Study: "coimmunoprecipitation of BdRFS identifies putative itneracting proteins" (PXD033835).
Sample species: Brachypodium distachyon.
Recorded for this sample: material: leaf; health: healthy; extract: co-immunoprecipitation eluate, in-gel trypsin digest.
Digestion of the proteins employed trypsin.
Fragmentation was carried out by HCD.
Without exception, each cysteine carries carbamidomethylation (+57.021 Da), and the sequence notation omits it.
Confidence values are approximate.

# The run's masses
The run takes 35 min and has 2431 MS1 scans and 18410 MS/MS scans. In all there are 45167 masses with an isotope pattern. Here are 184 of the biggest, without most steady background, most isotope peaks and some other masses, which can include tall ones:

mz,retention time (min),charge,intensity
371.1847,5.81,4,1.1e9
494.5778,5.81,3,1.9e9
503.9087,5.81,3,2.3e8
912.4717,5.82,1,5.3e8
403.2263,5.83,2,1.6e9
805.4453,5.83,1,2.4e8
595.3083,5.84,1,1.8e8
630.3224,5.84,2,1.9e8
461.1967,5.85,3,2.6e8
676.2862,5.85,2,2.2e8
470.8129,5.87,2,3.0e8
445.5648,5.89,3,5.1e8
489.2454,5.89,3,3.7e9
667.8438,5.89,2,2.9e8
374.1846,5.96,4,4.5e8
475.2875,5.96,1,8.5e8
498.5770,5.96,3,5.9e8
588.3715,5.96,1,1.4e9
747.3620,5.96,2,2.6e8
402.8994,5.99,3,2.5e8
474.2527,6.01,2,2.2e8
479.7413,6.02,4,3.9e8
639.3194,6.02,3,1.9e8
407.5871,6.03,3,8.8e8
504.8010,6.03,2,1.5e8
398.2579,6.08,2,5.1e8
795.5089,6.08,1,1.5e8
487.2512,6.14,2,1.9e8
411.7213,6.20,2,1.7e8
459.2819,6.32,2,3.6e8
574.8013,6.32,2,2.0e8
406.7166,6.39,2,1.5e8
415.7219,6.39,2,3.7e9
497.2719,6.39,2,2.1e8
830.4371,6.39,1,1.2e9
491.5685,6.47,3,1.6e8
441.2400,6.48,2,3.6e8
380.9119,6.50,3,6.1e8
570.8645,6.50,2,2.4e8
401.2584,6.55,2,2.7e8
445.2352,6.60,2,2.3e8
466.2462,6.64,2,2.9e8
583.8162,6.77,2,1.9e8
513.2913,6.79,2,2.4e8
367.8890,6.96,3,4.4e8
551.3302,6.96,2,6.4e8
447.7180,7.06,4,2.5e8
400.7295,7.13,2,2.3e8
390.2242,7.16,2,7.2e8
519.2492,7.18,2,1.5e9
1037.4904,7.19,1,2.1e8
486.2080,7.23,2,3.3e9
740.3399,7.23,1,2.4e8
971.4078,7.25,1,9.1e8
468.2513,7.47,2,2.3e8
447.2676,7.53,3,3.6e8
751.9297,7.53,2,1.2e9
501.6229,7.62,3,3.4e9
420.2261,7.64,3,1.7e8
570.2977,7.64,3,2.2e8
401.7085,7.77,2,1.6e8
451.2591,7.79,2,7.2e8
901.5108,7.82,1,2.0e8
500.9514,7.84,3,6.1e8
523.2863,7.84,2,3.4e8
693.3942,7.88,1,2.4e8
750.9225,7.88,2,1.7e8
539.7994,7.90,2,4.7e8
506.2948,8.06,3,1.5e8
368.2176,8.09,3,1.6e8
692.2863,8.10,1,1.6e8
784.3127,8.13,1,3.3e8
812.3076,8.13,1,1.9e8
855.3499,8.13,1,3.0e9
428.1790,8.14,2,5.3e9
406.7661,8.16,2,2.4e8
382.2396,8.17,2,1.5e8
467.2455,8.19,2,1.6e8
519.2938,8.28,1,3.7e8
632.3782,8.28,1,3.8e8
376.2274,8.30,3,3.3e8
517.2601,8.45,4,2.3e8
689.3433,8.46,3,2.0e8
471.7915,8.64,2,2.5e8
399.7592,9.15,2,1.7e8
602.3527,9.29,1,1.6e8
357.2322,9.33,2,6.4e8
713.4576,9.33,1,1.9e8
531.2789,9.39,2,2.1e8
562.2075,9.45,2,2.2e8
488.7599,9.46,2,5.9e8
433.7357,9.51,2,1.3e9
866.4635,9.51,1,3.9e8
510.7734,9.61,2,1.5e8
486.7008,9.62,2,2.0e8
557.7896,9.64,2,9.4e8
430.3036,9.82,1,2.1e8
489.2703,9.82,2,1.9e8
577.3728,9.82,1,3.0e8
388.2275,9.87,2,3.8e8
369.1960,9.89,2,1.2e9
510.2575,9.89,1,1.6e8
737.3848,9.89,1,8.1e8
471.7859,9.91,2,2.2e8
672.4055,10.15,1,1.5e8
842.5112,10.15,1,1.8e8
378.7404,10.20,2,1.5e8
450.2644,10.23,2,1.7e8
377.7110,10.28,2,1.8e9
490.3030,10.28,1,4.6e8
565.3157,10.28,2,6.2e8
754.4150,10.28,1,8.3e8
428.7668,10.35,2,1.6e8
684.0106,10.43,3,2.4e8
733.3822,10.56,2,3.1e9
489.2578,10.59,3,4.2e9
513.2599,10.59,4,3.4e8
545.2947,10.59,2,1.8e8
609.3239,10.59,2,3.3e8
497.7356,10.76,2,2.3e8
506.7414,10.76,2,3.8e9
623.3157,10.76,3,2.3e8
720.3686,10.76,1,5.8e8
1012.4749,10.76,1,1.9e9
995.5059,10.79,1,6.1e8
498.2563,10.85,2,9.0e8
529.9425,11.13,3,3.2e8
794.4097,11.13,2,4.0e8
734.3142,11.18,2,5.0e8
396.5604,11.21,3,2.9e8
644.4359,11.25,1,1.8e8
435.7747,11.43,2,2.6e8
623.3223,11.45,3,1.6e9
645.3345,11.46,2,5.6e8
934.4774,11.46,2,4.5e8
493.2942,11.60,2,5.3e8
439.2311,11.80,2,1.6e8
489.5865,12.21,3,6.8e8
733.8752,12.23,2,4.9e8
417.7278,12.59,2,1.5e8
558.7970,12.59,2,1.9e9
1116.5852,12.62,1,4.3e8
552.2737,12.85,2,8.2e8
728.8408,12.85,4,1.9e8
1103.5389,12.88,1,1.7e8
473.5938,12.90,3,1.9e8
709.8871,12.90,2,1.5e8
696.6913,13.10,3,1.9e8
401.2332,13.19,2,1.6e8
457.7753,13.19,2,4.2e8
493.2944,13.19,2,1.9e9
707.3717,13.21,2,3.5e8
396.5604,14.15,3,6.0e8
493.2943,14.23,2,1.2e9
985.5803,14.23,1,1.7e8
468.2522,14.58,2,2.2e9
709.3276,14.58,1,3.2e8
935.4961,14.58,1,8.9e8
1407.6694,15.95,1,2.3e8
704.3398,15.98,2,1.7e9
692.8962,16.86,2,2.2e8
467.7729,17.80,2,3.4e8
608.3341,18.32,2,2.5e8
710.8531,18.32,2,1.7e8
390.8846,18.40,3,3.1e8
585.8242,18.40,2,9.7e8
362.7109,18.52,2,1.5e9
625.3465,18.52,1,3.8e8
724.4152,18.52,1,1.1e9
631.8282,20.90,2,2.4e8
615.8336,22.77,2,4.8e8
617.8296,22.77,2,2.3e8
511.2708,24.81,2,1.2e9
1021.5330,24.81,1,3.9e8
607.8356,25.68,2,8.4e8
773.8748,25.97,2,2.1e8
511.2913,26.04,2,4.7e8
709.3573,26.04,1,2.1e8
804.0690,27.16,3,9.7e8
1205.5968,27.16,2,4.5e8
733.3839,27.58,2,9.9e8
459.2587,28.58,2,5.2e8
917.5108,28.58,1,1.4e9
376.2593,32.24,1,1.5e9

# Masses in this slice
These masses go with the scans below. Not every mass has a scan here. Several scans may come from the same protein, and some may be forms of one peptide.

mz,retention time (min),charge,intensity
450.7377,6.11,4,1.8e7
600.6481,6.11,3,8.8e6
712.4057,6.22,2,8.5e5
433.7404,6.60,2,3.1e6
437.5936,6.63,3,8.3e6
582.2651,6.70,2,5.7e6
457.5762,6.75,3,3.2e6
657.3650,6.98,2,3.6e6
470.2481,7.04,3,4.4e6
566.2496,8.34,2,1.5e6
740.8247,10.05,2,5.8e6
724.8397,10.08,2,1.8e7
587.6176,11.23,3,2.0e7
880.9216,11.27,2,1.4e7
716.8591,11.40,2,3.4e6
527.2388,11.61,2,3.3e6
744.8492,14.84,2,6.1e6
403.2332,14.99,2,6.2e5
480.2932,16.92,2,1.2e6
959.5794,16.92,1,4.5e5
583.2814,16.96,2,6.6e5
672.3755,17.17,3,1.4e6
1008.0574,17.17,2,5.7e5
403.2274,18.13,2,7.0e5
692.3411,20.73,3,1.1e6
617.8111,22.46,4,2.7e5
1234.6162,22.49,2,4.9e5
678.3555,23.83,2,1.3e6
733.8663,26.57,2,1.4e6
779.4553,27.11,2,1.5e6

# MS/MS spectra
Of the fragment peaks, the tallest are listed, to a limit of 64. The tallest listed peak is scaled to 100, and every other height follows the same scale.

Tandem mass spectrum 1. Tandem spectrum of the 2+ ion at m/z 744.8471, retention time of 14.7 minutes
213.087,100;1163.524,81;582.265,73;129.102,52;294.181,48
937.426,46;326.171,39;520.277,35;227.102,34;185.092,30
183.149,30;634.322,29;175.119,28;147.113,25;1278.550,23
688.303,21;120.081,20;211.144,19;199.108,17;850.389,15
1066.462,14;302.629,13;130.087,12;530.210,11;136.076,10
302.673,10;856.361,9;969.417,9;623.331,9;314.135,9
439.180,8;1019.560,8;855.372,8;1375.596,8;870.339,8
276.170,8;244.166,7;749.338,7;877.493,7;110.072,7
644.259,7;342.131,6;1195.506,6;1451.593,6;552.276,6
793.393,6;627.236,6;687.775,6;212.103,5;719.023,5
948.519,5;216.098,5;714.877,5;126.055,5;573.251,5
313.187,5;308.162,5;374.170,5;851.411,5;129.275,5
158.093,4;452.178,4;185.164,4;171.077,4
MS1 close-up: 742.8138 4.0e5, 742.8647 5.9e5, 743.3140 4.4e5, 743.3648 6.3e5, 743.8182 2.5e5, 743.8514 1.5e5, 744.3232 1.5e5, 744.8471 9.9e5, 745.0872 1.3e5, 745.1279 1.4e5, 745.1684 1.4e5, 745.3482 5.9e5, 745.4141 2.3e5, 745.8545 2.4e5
Top hit: IPDPESTDNPEFK, probability 99%
Annotation: 120.08 is immonium F | 129.10 is y1-H2O | 130.09 is y1-NH3 | 147.11 is y1 | 183.15 is a2 | 185.09 is int. PD-CO | 199.11 is int. PE-CO | 211.14 is b2 | 212.10 is int. NP | 213.09 is int. PD | 227.10 is int. PE | 276.17 is y2-H2O | 294.18 is y2 | 308.16 is b3-H2O | 314.14 is int. PES | 326.17 is b3 | 342.13 is int. DPE | 374.17 is int. PEF | 439.18 is int. PDPE | 520.28 is y4 | 530.21 is int. PESTD | 582.27 is y10 2+ | 634.32 is y5 | 688.30 is y12 2+ | 850.39 is y7 | 855.37 is b8 | 937.43 is y8 | 969.42 is b9 | 1066.46 is b10 | 1163.52 is y10 | 1195.51 is b11 | 1278.55 is y11 | 1375.60 is y12

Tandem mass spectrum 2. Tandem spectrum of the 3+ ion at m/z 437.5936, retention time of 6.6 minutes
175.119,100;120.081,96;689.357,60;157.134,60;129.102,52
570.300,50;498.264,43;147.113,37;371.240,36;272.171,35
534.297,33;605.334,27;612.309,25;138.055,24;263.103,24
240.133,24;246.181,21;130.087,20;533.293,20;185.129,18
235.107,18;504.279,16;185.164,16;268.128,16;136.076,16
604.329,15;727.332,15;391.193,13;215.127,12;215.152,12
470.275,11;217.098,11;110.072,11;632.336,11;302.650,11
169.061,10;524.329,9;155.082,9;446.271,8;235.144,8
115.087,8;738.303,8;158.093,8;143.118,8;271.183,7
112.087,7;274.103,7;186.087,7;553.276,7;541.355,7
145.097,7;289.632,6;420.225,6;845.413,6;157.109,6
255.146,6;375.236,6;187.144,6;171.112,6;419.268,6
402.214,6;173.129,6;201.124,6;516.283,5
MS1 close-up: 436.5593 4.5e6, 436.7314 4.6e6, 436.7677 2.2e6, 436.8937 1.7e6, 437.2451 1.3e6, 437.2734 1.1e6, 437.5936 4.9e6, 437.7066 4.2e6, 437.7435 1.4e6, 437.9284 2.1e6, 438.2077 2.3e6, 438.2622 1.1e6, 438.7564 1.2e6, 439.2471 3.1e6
Top hit: RQAVDISPLRR, probability 90%
Annotation: 112.09 is immonium R-NH3 | 157.11 is y1-H2O | 158.09 is y1-NH3 | 175.12 is y1 | 271.18 is y4 2+ | 371.24 is y6 2+ | 524.33 is y4-NH3 | 541.36 is y4 | 553.28 is b5-NH3 | 570.30 is b5

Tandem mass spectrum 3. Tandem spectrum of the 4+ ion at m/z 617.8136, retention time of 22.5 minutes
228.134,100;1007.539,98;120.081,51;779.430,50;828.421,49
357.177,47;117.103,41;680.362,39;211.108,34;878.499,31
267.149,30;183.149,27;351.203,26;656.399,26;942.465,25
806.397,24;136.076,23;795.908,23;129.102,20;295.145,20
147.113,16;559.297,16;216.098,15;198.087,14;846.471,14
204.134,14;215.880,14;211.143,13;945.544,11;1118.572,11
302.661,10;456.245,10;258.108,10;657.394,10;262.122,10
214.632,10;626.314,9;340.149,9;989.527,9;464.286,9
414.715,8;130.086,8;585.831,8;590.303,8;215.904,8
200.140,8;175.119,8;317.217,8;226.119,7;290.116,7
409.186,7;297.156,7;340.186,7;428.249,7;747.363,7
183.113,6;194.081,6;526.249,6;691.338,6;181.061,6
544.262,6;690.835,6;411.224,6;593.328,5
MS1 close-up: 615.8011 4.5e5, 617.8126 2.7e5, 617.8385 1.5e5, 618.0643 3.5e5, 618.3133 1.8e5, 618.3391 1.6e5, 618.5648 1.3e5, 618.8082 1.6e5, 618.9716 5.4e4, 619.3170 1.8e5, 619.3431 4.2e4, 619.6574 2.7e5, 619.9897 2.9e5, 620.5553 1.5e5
Top hit: SQADYISIPIEGPYKPAHYRY, probability 90%
Annotation: 136.08 is immonium Y | 198.09 is b2-H2O | 216.10 is b2 | 626.31 is y10 2+ | 690.84 is y11 2+ | 691.34 is y11 2+ 13C | 795.91 is y13 2+ | 806.40 is y6
Further peaks fit a co-eluting peptide: VQEVVSEIFGK [z=2] - 147.11 is y1 | 204.13 is y2 | 228.13 is b2 | 351.20 is y3 | 357.18 is b3 | 456.25 is b4 | 464.29 is y4 | 593.33 is y5 | 680.36 is y6 | 779.43 is y7 | 878.50 is y8 | 1007.54 is y9

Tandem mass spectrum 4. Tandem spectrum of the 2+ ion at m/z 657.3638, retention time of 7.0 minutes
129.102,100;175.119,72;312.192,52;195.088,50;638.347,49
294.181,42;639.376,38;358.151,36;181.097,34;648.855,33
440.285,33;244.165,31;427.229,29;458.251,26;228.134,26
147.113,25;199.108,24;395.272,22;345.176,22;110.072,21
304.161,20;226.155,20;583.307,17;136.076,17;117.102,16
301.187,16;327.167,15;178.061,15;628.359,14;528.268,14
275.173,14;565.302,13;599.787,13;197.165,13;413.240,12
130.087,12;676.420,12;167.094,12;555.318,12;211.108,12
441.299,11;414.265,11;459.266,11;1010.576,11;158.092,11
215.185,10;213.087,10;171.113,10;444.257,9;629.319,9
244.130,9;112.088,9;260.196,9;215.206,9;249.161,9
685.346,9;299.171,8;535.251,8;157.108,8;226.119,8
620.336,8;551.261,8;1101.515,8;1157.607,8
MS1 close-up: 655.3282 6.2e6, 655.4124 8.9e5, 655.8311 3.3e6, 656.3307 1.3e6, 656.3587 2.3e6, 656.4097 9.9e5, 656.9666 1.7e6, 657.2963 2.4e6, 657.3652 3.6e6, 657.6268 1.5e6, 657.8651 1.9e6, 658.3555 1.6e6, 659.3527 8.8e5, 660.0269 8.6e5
Top hit: RIVEVVQGEER, probability 70%
Annotation: 112.09 is immonium R-NH3 | 157.11 is y1-H2O | 158.09 is y1-NH3 | 175.12 is y1 | 304.16 is y2 | 648.86 is precursor-NH3 2+ | 1010.58 is b9 | 1157.61 is y10

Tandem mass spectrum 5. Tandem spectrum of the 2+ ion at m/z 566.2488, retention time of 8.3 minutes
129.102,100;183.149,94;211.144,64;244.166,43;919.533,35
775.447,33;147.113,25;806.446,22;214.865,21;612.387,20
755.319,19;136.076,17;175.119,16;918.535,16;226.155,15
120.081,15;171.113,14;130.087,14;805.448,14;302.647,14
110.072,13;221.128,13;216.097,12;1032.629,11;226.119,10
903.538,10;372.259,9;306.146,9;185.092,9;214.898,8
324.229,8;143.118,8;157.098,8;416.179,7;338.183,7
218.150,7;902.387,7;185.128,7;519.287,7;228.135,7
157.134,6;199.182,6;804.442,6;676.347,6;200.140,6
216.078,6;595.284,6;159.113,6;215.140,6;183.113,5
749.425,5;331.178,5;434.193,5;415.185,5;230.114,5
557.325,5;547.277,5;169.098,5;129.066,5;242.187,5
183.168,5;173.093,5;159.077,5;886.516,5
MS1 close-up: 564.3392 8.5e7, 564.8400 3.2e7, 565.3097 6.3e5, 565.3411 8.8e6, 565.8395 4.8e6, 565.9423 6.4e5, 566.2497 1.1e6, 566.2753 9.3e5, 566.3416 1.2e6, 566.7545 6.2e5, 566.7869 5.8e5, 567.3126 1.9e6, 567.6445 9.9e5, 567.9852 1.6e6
Top hit: GATFCQEYR, probability 90%
Annotation: 120.08 is immonium F | 129.07 is b2 | 136.08 is immonium Y | 175.12 is y1 | 230.11 is b3 | 338.18 is y2 | 595.28 is y4 | 755.32 is y5 | 902.39 is y6

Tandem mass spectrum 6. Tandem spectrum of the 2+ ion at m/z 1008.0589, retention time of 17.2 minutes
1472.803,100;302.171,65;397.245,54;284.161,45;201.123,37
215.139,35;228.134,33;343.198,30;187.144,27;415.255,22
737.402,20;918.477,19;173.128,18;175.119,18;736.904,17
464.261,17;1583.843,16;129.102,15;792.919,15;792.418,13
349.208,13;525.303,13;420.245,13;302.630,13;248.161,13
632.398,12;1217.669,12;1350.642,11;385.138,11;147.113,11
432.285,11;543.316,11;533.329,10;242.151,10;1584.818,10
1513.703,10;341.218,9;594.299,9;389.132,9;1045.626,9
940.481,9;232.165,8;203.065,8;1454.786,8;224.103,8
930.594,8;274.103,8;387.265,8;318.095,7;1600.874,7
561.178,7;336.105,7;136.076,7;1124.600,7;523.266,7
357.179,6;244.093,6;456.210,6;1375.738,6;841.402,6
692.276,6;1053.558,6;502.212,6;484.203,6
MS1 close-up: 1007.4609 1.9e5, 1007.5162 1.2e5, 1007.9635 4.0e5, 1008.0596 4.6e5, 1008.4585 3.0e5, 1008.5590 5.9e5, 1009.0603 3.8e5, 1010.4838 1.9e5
Top hit: TVTIQPSAGDDKAVVLATTK, probability 99%
Annotation: 129.10 is y1-H2O | 147.11 is y1 | 173.13 is a2 | 187.14 is int. TI-CO | 201.12 is b2 | 215.14 is int. TI | 242.15 is int. IQ | 244.09 is int. AGD | 248.16 is y2 | 284.16 is b3-H2O | 302.17 is b3 | 343.20 is int. TIQ | 349.21 is y3 | 397.25 is b4-H2O | 415.26 is b4 | 420.25 is y4 | 525.30 is b5-H2O | 533.33 is y5 | 543.32 is b5 | 632.40 is y6 | 736.90 is y15 2+ | 737.40 is y15 2+ 13C | 792.42 is y16-NH3 2+ | 792.92 is y16-NH3 2+ 13C | 930.59 is y9 | 1045.63 is y10 | 1217.67 is y12 | 1375.74 is y14 | 1454.79 is y15-H2O | 1472.80 is y15 | 1583.84 is y16-NH3

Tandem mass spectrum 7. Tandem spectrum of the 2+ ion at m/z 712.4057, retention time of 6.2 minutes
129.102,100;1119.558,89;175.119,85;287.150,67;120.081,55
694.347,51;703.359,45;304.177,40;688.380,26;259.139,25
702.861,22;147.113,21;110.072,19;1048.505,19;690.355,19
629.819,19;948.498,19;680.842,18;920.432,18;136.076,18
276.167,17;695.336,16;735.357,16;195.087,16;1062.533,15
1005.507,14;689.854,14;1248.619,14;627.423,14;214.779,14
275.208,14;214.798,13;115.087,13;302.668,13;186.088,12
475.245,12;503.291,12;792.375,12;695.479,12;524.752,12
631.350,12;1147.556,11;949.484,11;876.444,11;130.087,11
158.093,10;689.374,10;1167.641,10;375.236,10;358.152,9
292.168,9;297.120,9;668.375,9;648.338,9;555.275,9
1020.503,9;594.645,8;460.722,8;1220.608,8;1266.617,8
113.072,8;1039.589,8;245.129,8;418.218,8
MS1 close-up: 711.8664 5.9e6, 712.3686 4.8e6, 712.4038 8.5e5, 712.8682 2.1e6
Top hit: KQQFVNLQYKK, probability 90%
Annotation: 120.08 is immonium F | 129.10 is y1-H2O | 130.09 is y1-NH3 | 136.08 is immonium Y | 147.11 is y1 | 275.21 is y2 | 631.35 is b5 | 1039.59 is y8 | 1167.64 is y9

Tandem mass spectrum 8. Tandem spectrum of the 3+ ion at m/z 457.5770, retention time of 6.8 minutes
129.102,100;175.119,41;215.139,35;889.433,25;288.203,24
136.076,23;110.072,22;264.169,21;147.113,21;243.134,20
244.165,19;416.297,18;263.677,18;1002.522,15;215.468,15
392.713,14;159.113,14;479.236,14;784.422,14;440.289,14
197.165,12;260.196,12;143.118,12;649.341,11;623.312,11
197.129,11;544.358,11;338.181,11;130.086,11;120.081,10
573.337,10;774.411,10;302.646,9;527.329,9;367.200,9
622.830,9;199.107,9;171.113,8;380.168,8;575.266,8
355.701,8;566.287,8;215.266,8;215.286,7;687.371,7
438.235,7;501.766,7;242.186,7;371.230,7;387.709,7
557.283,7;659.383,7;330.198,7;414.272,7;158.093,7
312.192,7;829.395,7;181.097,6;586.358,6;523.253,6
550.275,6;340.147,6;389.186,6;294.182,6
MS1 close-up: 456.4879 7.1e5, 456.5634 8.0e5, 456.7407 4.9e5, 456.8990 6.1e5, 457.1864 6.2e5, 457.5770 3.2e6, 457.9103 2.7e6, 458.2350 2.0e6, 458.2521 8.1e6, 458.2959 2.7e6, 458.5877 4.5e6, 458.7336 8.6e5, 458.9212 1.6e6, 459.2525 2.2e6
Top hit: GAHNVVAVNAAGYK, probability 99%
Annotation: 110.07 is immonium H | 129.10 is y1-H2O | 130.09 is y1-NH3 | 136.08 is immonium Y | 147.11 is y1 | 367.20 is y3 | 380.17 is b4 | 438.24 is y4 | 479.24 is b5 | 623.31 is y6 | 649.34 is b7

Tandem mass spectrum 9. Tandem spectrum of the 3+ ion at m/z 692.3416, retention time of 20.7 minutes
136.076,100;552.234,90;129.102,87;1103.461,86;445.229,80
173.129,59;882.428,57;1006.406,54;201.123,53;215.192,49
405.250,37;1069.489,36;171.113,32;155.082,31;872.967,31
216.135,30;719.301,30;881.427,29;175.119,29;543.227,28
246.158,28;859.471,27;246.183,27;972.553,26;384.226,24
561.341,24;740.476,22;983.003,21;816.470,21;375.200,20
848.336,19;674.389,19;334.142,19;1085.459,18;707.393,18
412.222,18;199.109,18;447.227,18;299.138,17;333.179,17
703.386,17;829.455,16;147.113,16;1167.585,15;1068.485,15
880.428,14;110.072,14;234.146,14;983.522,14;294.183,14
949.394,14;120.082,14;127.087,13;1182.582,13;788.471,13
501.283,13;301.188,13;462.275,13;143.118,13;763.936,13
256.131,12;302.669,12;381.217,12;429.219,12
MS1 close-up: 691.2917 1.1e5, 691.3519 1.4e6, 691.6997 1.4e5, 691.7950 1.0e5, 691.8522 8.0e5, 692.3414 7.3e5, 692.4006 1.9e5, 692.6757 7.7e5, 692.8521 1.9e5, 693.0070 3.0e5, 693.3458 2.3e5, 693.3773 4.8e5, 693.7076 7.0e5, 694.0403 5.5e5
Top hit: no reliable match

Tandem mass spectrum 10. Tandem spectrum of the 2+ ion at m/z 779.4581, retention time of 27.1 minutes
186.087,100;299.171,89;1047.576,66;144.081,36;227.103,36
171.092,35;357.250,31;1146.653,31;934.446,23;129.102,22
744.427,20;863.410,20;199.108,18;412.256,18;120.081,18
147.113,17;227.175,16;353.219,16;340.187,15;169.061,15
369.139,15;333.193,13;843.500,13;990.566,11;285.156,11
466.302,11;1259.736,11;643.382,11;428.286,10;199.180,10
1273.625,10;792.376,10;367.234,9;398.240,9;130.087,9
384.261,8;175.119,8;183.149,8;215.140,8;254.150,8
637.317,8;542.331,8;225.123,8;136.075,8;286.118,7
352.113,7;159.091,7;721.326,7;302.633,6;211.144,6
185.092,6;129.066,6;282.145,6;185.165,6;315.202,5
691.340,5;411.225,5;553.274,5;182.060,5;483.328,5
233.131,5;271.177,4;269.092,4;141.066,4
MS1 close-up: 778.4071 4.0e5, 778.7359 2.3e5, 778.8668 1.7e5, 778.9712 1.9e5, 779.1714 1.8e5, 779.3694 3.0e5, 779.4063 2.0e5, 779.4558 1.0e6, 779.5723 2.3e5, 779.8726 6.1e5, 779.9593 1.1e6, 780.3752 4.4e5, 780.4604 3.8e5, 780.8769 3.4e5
Top hit: GQLLVGFVTTNAPLK, probability 99%
Annotation: 120.08 is immonium F | 129.10 is y1-H2O | 130.09 is y1-NH3 | 147.11 is y1 | 169.06 is b2-NH3 | 183.15 is int. PL-CO | 186.09 is b2 | 199.18 is int. LL-CO | 211.14 is int. PL | 227.18 is int. LL | 271.18 is a3 | 282.15 is b3-NH3 | 299.17 is b3 | 357.25 is y3 | 384.26 is a4 | 412.26 is b4 | 428.29 is y4 | 542.33 is y5 | 643.38 is y6 | 744.43 is y7 | 843.50 is y8 | 990.57 is y9 | 1047.58 is y10 | 1146.65 is y11 | 1259.74 is y12

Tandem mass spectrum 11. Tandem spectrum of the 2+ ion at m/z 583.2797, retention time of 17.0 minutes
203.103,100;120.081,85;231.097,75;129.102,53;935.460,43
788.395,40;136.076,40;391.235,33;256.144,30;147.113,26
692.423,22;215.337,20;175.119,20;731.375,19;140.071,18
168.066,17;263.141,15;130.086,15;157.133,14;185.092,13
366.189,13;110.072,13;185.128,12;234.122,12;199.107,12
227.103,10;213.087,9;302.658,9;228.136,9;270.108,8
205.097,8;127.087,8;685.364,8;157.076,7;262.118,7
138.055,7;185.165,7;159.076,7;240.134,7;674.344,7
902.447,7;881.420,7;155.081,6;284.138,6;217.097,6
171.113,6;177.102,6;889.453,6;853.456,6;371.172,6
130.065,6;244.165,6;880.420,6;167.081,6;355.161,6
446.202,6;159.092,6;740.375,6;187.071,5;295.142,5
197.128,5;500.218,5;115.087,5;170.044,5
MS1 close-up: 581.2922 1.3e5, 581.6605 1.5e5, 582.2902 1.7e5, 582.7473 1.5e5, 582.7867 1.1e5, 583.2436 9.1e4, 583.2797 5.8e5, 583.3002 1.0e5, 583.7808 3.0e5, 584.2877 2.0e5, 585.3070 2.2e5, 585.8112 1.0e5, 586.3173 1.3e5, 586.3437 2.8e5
Top hit: TEFGPS(fo)QPFK, probability 85%
Annotation: 120.08 is immonium F | 127.09 is int. GP-CO | 129.10 is y1-H2O | 130.09 is y1-NH3 | 147.11 is y1 | 155.08 is int. GP | 177.10 is int. FG-CO | 203.10 is a2 | 205.10 is int. FG | 213.09 is b2-H2O | 231.10 is b2 | 270.11 is int. GPS(fo) | 366.19 is y6 2+ | 391.24 is y3 | 731.38 is y6 | 788.40 is y7 | 935.46 is y8

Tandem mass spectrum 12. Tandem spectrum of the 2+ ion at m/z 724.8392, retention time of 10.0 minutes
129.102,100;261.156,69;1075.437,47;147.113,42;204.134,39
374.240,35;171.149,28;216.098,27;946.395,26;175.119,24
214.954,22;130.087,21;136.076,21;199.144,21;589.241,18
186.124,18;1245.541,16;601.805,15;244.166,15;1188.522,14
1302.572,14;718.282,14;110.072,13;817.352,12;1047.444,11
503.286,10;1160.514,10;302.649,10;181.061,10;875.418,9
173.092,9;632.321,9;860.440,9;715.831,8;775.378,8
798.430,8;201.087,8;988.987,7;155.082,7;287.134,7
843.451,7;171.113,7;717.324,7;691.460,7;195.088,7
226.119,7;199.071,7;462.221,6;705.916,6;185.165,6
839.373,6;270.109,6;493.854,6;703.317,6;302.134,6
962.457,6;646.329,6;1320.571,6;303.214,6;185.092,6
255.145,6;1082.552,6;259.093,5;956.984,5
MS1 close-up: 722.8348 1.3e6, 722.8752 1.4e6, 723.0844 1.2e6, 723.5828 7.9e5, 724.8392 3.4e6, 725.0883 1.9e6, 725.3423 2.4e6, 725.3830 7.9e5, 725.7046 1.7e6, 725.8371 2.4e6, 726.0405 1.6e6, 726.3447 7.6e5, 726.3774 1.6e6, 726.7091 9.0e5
Top hit: KEDTN(deam)EEQLWR, probability 50%
Annotation: 175.12 is y1 | 589.24 is b5 | 715.83 is precursor-H2O 2+ | 718.28 is b6 | 860.44 is y6 | 1302.57 is y10-H2O | 1320.57 is y10

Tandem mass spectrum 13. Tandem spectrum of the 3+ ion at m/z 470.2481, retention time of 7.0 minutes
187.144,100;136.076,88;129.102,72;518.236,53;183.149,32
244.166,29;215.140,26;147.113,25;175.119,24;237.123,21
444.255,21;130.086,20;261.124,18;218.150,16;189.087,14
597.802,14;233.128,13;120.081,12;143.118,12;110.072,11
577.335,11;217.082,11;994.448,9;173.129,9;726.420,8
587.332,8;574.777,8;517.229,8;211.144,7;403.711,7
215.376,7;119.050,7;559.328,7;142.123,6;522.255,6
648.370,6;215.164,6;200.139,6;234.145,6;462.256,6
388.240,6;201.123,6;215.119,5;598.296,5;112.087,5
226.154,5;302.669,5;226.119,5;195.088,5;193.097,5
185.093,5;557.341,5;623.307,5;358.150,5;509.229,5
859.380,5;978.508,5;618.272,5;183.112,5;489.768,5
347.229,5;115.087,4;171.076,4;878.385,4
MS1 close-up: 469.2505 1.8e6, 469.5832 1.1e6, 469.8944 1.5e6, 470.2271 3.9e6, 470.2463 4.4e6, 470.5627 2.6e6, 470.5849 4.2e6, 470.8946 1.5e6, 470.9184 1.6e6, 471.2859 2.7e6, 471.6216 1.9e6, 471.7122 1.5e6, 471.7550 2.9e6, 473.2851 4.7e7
Top hit: TLSESDKAPYVAK, probability 99%
Annotation: 129.10 is y1-H2O | 130.09 is y1-NH3 | 136.08 is immonium Y | 147.11 is y1 | 187.14 is a2 | 189.09 is int. SE-CO | 200.14 is y2-H2O | 201.12 is y2-NH3 | 215.14 is b2 | 217.08 is int. SE | 218.15 is y2 | 233.13 is int. PY-CO | 261.12 is int. PY | 489.77 is y9 2+ | 518.24 is b5 | 577.34 is y5 | 597.80 is y11 2+ | 623.31 is b12-NH3 2+ | 648.37 is y6 | 978.51 is y9

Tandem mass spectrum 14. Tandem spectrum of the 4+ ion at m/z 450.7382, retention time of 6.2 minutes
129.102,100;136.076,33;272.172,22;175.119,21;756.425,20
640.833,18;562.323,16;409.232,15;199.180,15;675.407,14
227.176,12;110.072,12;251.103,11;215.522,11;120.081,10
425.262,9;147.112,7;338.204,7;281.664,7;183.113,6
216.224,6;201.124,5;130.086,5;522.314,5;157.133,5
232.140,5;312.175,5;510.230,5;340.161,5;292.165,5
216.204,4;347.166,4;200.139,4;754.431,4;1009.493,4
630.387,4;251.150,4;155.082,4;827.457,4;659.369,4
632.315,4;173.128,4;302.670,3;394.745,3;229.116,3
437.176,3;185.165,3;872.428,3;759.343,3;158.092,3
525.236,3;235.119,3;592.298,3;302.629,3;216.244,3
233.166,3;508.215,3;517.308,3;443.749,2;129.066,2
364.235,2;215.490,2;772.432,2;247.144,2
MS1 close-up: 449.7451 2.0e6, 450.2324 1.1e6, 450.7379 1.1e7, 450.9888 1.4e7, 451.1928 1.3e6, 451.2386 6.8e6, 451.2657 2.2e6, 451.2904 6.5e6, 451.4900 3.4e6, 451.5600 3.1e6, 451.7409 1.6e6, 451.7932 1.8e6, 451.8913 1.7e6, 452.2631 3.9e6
Top hit: IDYKPGGQNAPHIHPR, probability 99%
Annotation: 110.07 is immonium H | 136.08 is immonium Y | 158.09 is y1-NH3 | 175.12 is y1 | 201.12 is a2 | 229.12 is b2 | 272.17 is y2 | 340.16 is int. PGGQ | 409.23 is y3 | 522.31 is y4 | 592.30 is y11 2+ | 632.32 is y12-NH3 2+ | 640.83 is y12 2+ | 659.37 is y5 | 756.43 is y6 | 827.46 is y7

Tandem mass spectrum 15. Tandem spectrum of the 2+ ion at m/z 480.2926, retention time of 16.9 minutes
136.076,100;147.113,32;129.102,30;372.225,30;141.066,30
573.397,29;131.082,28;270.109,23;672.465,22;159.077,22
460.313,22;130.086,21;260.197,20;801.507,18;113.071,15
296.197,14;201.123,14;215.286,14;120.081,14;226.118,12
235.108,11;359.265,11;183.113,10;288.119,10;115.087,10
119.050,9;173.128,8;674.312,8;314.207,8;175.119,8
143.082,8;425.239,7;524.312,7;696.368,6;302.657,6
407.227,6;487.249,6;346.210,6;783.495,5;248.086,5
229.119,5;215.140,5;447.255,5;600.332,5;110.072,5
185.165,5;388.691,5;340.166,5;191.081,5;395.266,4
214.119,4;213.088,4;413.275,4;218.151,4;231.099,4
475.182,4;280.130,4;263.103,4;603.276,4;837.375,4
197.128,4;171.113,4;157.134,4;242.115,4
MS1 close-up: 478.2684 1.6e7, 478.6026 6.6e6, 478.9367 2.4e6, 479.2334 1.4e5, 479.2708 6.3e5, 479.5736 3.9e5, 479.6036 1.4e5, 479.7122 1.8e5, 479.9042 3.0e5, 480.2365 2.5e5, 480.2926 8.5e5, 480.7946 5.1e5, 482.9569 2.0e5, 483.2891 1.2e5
Top hit: GTEVLTVIK, probability 99%
Annotation: 129.10 is y1-H2O | 130.09 is y1-NH3 | 131.08 is a2 | 141.07 is b2-H2O | 147.11 is y1 | 159.08 is b2 | 260.20 is y2 | 270.11 is b3-H2O | 288.12 is b3 | 296.20 is int. VLT-H2O | 314.21 is int. VLT | 359.27 is y3 | 413.28 is int. VLTV | 460.31 is y4 | 573.40 is y5 | 672.47 is y6 | 783.50 is y7-H2O | 801.51 is y7

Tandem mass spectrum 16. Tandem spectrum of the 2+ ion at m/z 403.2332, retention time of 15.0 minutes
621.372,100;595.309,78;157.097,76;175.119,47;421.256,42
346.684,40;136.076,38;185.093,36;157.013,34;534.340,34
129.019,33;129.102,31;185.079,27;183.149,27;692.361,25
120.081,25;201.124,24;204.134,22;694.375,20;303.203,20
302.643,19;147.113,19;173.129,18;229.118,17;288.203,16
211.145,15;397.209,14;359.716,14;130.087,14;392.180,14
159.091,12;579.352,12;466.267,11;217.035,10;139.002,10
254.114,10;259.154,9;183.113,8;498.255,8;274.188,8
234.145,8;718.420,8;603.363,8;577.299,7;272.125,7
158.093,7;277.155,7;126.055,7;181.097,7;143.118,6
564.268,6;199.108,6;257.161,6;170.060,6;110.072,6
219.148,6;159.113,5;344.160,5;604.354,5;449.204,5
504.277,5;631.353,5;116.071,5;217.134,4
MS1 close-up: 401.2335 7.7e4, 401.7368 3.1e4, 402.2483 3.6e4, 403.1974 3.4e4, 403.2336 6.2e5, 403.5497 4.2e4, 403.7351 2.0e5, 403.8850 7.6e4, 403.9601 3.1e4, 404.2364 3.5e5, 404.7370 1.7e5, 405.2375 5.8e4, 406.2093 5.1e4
Top hit: SPSLFVR, probability 99%
Annotation: 120.08 is immonium F | 157.10 is a2 | 158.09 is y1-NH3 | 175.12 is y1 | 185.09 is b2 | 254.11 is b3-H2O | 257.16 is y2-NH3 | 272.13 is b3 | 274.19 is y2 | 359.72 is y6 2+ | 421.26 is y3 | 534.34 is y4 | 603.36 is y5-H2O | 621.37 is y5 | 718.42 is y6

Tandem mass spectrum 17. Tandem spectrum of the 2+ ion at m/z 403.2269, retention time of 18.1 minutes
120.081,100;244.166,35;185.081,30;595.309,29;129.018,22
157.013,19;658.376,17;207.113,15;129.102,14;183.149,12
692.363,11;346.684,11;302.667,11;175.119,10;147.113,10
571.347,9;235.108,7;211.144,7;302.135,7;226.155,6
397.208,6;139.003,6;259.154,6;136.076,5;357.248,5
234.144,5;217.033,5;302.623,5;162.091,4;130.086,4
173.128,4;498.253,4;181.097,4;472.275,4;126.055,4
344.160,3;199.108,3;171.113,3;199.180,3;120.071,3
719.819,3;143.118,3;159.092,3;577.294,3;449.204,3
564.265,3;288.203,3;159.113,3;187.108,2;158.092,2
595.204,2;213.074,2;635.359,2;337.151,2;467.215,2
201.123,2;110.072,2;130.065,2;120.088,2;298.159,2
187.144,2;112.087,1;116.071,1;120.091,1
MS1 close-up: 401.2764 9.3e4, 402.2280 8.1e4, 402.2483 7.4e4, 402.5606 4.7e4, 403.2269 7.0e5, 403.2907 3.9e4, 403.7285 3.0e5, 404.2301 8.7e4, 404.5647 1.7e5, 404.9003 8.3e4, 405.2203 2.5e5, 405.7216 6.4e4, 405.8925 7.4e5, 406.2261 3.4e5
Top hit: FSVDLPK, probability 95%
Annotation: 120.08 is immonium F | 129.10 is y1-H2O | 130.09 is y1-NH3 | 147.11 is y1 | 159.11 is int. SV-CO | 183.15 is int. LP-CO | 187.11 is int. SV | 207.11 is a2 | 211.14 is int. LP | 226.16 is y2-H2O | 235.11 is b2 | 244.17 is y2 | 302.14 is int. SVD | 357.25 is y3 | 449.20 is b4 | 472.28 is y4 | 571.35 is y5 | 658.38 is y6

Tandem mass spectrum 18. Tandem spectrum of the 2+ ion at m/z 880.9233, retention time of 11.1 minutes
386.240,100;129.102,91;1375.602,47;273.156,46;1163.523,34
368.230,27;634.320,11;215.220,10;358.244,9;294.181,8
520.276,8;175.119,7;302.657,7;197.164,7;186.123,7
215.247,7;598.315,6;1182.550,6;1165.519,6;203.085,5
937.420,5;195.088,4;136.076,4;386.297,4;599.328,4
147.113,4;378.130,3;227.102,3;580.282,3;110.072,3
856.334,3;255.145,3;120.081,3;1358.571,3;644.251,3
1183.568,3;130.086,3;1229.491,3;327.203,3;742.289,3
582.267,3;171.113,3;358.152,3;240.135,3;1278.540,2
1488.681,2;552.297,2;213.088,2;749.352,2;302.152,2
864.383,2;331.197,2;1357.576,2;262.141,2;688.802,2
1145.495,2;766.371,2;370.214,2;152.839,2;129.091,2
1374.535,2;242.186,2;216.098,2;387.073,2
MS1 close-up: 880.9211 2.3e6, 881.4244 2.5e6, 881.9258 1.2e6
Against scan 1, the neutral mass is about 272.15 Da heavier. Recurring here: that scan's y2, y4, y5, y8, y10, y10 2+, y11 and y12. Shifted by that mass: scan 1's b3 to 598.32 (b6 here).
Top hit: SGKIPDPESTDNPEFK, probability 99%
Annotation: 120.08 is immonium F | 129.10 is y1-H2O | 130.09 is y1-NH3 | 147.11 is y1 | 186.12 is int. GK | 213.09 is int. PD | 227.10 is int. PE | 242.19 is int. KI | 255.15 is b3-H2O | 273.16 is b3 | 294.18 is y2 | 358.24 is a4 | 368.23 is b4-H2O | 386.24 is b4 | 520.28 is y4 | 582.27 is y10 2+ | 598.32 is b6 | 634.32 is y5 | 644.25 is int. PESTDN | 749.35 is y6 | 937.42 is y8 | 1163.52 is y10 | 1278.54 is y11 | 1358.57 is y12-NH3 | 1375.60 is y12 | 1488.68 is y13

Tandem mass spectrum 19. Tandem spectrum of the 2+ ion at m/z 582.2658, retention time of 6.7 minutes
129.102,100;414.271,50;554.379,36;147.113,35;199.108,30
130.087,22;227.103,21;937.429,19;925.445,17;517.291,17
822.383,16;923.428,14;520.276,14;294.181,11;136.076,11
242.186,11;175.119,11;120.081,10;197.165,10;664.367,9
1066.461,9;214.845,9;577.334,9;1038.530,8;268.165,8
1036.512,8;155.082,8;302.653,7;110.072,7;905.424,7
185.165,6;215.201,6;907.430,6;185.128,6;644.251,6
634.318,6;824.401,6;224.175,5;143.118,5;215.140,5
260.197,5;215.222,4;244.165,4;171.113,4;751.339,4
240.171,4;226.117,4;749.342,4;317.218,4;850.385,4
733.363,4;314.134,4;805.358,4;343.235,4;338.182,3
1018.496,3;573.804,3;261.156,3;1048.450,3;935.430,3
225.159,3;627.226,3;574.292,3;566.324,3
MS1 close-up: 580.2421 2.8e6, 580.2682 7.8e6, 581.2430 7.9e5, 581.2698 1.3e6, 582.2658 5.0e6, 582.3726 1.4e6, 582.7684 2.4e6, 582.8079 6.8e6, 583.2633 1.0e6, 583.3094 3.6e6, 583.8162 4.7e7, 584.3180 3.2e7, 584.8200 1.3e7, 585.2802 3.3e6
Against scan 1, this peptide measures about 325.16 Da lighter. Shared peaks include scan 1's y1, y2, y4, y5, y7 and y8. Moved by the same mass: that scan's b9 to 644.25 (b6 here).
Top hit: PESTDNPEFK, probability 99%
Annotation: 120.08 is immonium F | 129.10 is y1-H2O | 130.09 is y1-NH3 | 147.11 is y1 | 199.11 is a2 | 227.10 is b2 | 294.18 is y2 | 314.13 is b3 | 520.28 is y4 | 627.23 is b6-NH3 | 634.32 is y5 | 644.25 is b6 | 749.34 is y6 | 850.39 is y7 | 937.43 is y8 | 1048.45 is y9-H2O | 1066.46 is y9

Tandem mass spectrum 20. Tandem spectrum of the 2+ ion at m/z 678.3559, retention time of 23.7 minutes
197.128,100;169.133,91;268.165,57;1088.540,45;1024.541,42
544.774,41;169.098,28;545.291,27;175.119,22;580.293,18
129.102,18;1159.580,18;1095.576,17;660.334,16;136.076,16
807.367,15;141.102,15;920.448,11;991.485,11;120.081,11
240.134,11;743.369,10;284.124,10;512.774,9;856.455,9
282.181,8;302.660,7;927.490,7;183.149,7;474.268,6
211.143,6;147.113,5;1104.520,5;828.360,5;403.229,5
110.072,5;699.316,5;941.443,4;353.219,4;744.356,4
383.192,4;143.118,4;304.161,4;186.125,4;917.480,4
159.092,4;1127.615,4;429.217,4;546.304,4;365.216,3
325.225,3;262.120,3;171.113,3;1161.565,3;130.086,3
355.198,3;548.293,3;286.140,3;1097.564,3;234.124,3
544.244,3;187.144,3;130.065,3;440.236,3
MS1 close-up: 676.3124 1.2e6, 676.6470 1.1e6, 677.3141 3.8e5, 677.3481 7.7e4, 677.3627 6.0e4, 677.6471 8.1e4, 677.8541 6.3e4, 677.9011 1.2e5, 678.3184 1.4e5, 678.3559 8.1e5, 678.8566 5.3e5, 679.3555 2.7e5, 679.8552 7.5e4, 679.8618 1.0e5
Top hit: unknown

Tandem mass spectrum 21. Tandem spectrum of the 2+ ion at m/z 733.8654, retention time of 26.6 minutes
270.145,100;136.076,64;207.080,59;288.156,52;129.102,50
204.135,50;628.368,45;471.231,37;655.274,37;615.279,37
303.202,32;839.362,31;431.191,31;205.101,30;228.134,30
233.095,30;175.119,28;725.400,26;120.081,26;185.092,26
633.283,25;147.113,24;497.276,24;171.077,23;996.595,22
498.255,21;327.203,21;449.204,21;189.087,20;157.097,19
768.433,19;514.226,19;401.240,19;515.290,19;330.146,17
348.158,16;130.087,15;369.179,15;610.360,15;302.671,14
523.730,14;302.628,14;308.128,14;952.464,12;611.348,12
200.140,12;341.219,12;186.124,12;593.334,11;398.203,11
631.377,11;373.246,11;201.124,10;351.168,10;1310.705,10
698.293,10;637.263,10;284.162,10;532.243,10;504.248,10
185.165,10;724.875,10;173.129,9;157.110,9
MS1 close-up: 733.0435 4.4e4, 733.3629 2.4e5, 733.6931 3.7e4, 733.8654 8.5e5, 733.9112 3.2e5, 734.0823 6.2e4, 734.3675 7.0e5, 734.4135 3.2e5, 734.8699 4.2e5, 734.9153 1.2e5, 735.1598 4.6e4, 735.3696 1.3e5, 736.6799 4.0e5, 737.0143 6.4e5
Top hit: STVINLPSPSYTMG, probability 99%
Annotation: 136.08 is immonium Y | 171.08 is b2-H2O | 189.09 is b2 | 207.08 is y2 | 270.15 is b3-H2O | 288.16 is b3 | 308.13 is y3 | 327.20 is int. VIN | 330.15 is int. PSY-H2O | 341.22 is int. INL | 348.16 is int. PSY | 369.18 is int. PSPS | 373.25 is a4 | 401.24 is b4 | 449.20 is int. PSYT | 497.28 is b5-H2O | 498.26 is b5-NH3 | 532.24 is int. PSPSY | 610.36 is b6-H2O | 628.37 is b6 | 637.26 is y6-H2O | 655.27 is y6 | 839.36 is y8

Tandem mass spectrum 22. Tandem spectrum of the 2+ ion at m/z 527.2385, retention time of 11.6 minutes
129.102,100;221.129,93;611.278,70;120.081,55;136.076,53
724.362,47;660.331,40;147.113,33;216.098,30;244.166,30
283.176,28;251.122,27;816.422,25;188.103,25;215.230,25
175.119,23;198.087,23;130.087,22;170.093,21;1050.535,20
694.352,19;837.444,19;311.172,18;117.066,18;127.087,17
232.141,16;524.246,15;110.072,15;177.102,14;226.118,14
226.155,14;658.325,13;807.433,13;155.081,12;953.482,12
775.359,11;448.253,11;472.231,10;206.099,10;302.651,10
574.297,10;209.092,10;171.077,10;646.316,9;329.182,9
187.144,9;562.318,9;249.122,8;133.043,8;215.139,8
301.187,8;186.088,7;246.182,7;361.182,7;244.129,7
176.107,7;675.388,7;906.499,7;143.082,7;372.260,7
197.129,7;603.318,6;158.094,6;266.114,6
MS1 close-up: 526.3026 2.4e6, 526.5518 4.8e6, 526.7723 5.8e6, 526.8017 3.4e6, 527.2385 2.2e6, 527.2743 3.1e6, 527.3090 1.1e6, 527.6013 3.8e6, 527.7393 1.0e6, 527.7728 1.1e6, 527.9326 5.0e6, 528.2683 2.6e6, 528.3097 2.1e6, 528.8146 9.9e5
Top hit: MFDPDVSSR, probability 90%
Annotation: 120.08 is immonium F | 158.09 is y1-NH3 | 175.12 is y1 | 251.12 is a2 | 448.25 is y4 | 660.33 is y6 | 775.36 is y7
Further peaks fit a co-eluting peptide: GGTLISYEGR [z=2] - 216.10 is b3 | 232.14 is y2 | 329.18 is b4 | 361.18 is y3 | 524.25 is y4 | 611.28 is y5 | 724.36 is y6 | 837.44 is y7

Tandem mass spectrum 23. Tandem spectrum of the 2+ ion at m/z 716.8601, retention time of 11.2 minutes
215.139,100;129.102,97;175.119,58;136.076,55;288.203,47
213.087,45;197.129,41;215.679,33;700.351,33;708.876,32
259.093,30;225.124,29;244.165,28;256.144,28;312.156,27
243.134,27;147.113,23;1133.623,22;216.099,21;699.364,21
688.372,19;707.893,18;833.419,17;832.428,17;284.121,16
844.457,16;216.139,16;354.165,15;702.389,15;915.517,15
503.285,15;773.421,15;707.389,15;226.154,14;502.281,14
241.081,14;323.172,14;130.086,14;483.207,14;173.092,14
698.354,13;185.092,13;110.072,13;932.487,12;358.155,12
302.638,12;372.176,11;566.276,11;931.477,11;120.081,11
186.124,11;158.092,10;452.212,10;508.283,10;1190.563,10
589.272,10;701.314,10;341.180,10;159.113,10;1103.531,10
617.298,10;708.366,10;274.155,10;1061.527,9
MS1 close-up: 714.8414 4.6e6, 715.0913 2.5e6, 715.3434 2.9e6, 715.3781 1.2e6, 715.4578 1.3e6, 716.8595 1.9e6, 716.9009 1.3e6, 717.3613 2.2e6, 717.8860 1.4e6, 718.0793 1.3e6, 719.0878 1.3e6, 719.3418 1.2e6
Top hit: LDM(ox)AAAAAGGVTNVR, probability 50%; or ELETLRGDGTGER, probability 5%
Annotation (best match): 158.09 is y1-NH3 | 175.12 is y1 | 312.16 is b3-CH4SO | 589.27 is b6 | 702.39 is y7 | 773.42 is y8 | 844.46 is y9 | 915.52 is y10

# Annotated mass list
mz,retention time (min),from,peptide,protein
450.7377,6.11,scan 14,IDYKPGGQNAPHIHPR,Germin-like protein (I1J1V9)
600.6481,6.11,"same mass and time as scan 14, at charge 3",IDYKPGGQNAPHIHPR,Germin-like protein (I1J1V9)
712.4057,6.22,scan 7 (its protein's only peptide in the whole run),KQQFVNLQYKK,Large ribosomal subunit protein bL28c (I1HN94) (rests on one peptide)
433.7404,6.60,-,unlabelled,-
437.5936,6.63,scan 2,RQAVDISPLRR,Small ribosomal subunit protein uS7c (I1HC79)
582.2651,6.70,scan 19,PESTDNPEFK,Adenosylhomocysteinase (A0A0Q3HJQ0)
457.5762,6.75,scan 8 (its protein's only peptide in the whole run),GAHNVVAVNAAGYK,Plantacyanin (I1GP60) (rests on one peptide)
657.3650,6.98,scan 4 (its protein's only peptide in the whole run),RIVEVVQGEER (uncertain),"Leucine aminopeptidase (I1GLL2), if the peptide is right (rests on one peptide)"
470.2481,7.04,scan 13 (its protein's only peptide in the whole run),TLSESDKAPYVAK,HMG box domain-containing protein (I1GV64) (rests on one peptide)
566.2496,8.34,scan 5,GATFCQEYR,NADP-dependent glyceraldehyde-3-phosphate dehydrogenase (A0A0Q3IDB3)
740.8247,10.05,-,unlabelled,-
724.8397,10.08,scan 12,KEDTN(deam)EEQLWR (only a guess),"S1 motif domain-containing protein (I1HUB2), if the peptide is right"
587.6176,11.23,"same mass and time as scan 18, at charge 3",SGKIPDPESTDNPEFK,Adenosylhomocysteinase (A0A0Q3HJQ0)
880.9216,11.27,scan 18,SGKIPDPESTDNPEFK,Adenosylhomocysteinase (A0A0Q3HJQ0)
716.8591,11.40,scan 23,LDM(ox)AAAAAGGVTNVR (uncertain),"S1 motif domain-containing protein (I1HUB2), if the peptide is right"
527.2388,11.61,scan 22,MFDPDVSSR,Red chlorophyll catabolite reductase (A0A2K2DFA1)
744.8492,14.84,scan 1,IPDPESTDNPEFK,Adenosylhomocysteinase (A0A0Q3HJQ0)
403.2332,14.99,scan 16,SPSLFVR,Red chlorophyll catabolite reductase (A0A2K2DFA1)
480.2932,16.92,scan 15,GTEVLTVIK,Germin-like protein (I1J1V9)
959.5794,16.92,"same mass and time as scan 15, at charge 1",GTEVLTVIK,Germin-like protein (I1J1V9)
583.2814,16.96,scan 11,TEFGPS(fo)QPFK,Adenosylhomocysteinase (A0A0Q3HJQ0)
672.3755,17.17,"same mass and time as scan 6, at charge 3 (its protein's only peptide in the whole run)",TVTIQPSAGDDKAVVLATTK,Ribosomal eL28/Mak16 domain-containing protein (I1HH08) (rests on one peptide)
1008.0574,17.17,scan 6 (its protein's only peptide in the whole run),TVTIQPSAGDDKAVVLATTK,Ribosomal eL28/Mak16 domain-containing protein (I1HH08) (rests on one peptide)
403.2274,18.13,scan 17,FSVDLPK,eRF1/Pelota-like N-terminal domain-containing protein (I1GP16)
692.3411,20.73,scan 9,unlabelled,-
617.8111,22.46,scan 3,SQADYISIPIEGPYKPAHYRY,Adenosylhomocysteinase (A0A0Q3HJQ0)
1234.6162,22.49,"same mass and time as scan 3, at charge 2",SQADYISIPIEGPYKPAHYRY,Adenosylhomocysteinase (A0A0Q3HJQ0)
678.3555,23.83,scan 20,unlabelled,-
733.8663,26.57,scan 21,STVINLPSPSYTMG,NADP-dependent glyceraldehyde-3-phosphate dehydrogenase (A0A0Q3IDB3)
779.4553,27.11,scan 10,GQLLVGFVTTNAPLK,Germin-like protein (I1J1V9)

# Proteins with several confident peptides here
- Scans 1, 3, 11, 18 and 19: 5 peptides of Adenosylhomocysteinase (LOC100825651, A0A0Q3HJQ0). These scans cover residues 44-53, 160-175 and 465-485 of its 485 residues.
- Scans 5 and 21: 2 peptides of NADP-dependent glyceraldehyde-3-phosphate dehydrogenase (LOC100834031, A0A0Q3IDB3). These scans cover residues 365-373 and 489-502 of its 502 residues.
- Scans 10, 14 and 15: 3 peptides of Germin-like protein (LOC100842710, I1J1V9). These scans cover residues 99-138 of its 256 residues.
- Scans 16 and 22: 2 peptides of Red chlorophyll catabolite reductase (LOC100843855, A0A2K2DFA1). These scans cover residues 220-226 and 309-317 of its 329 residues.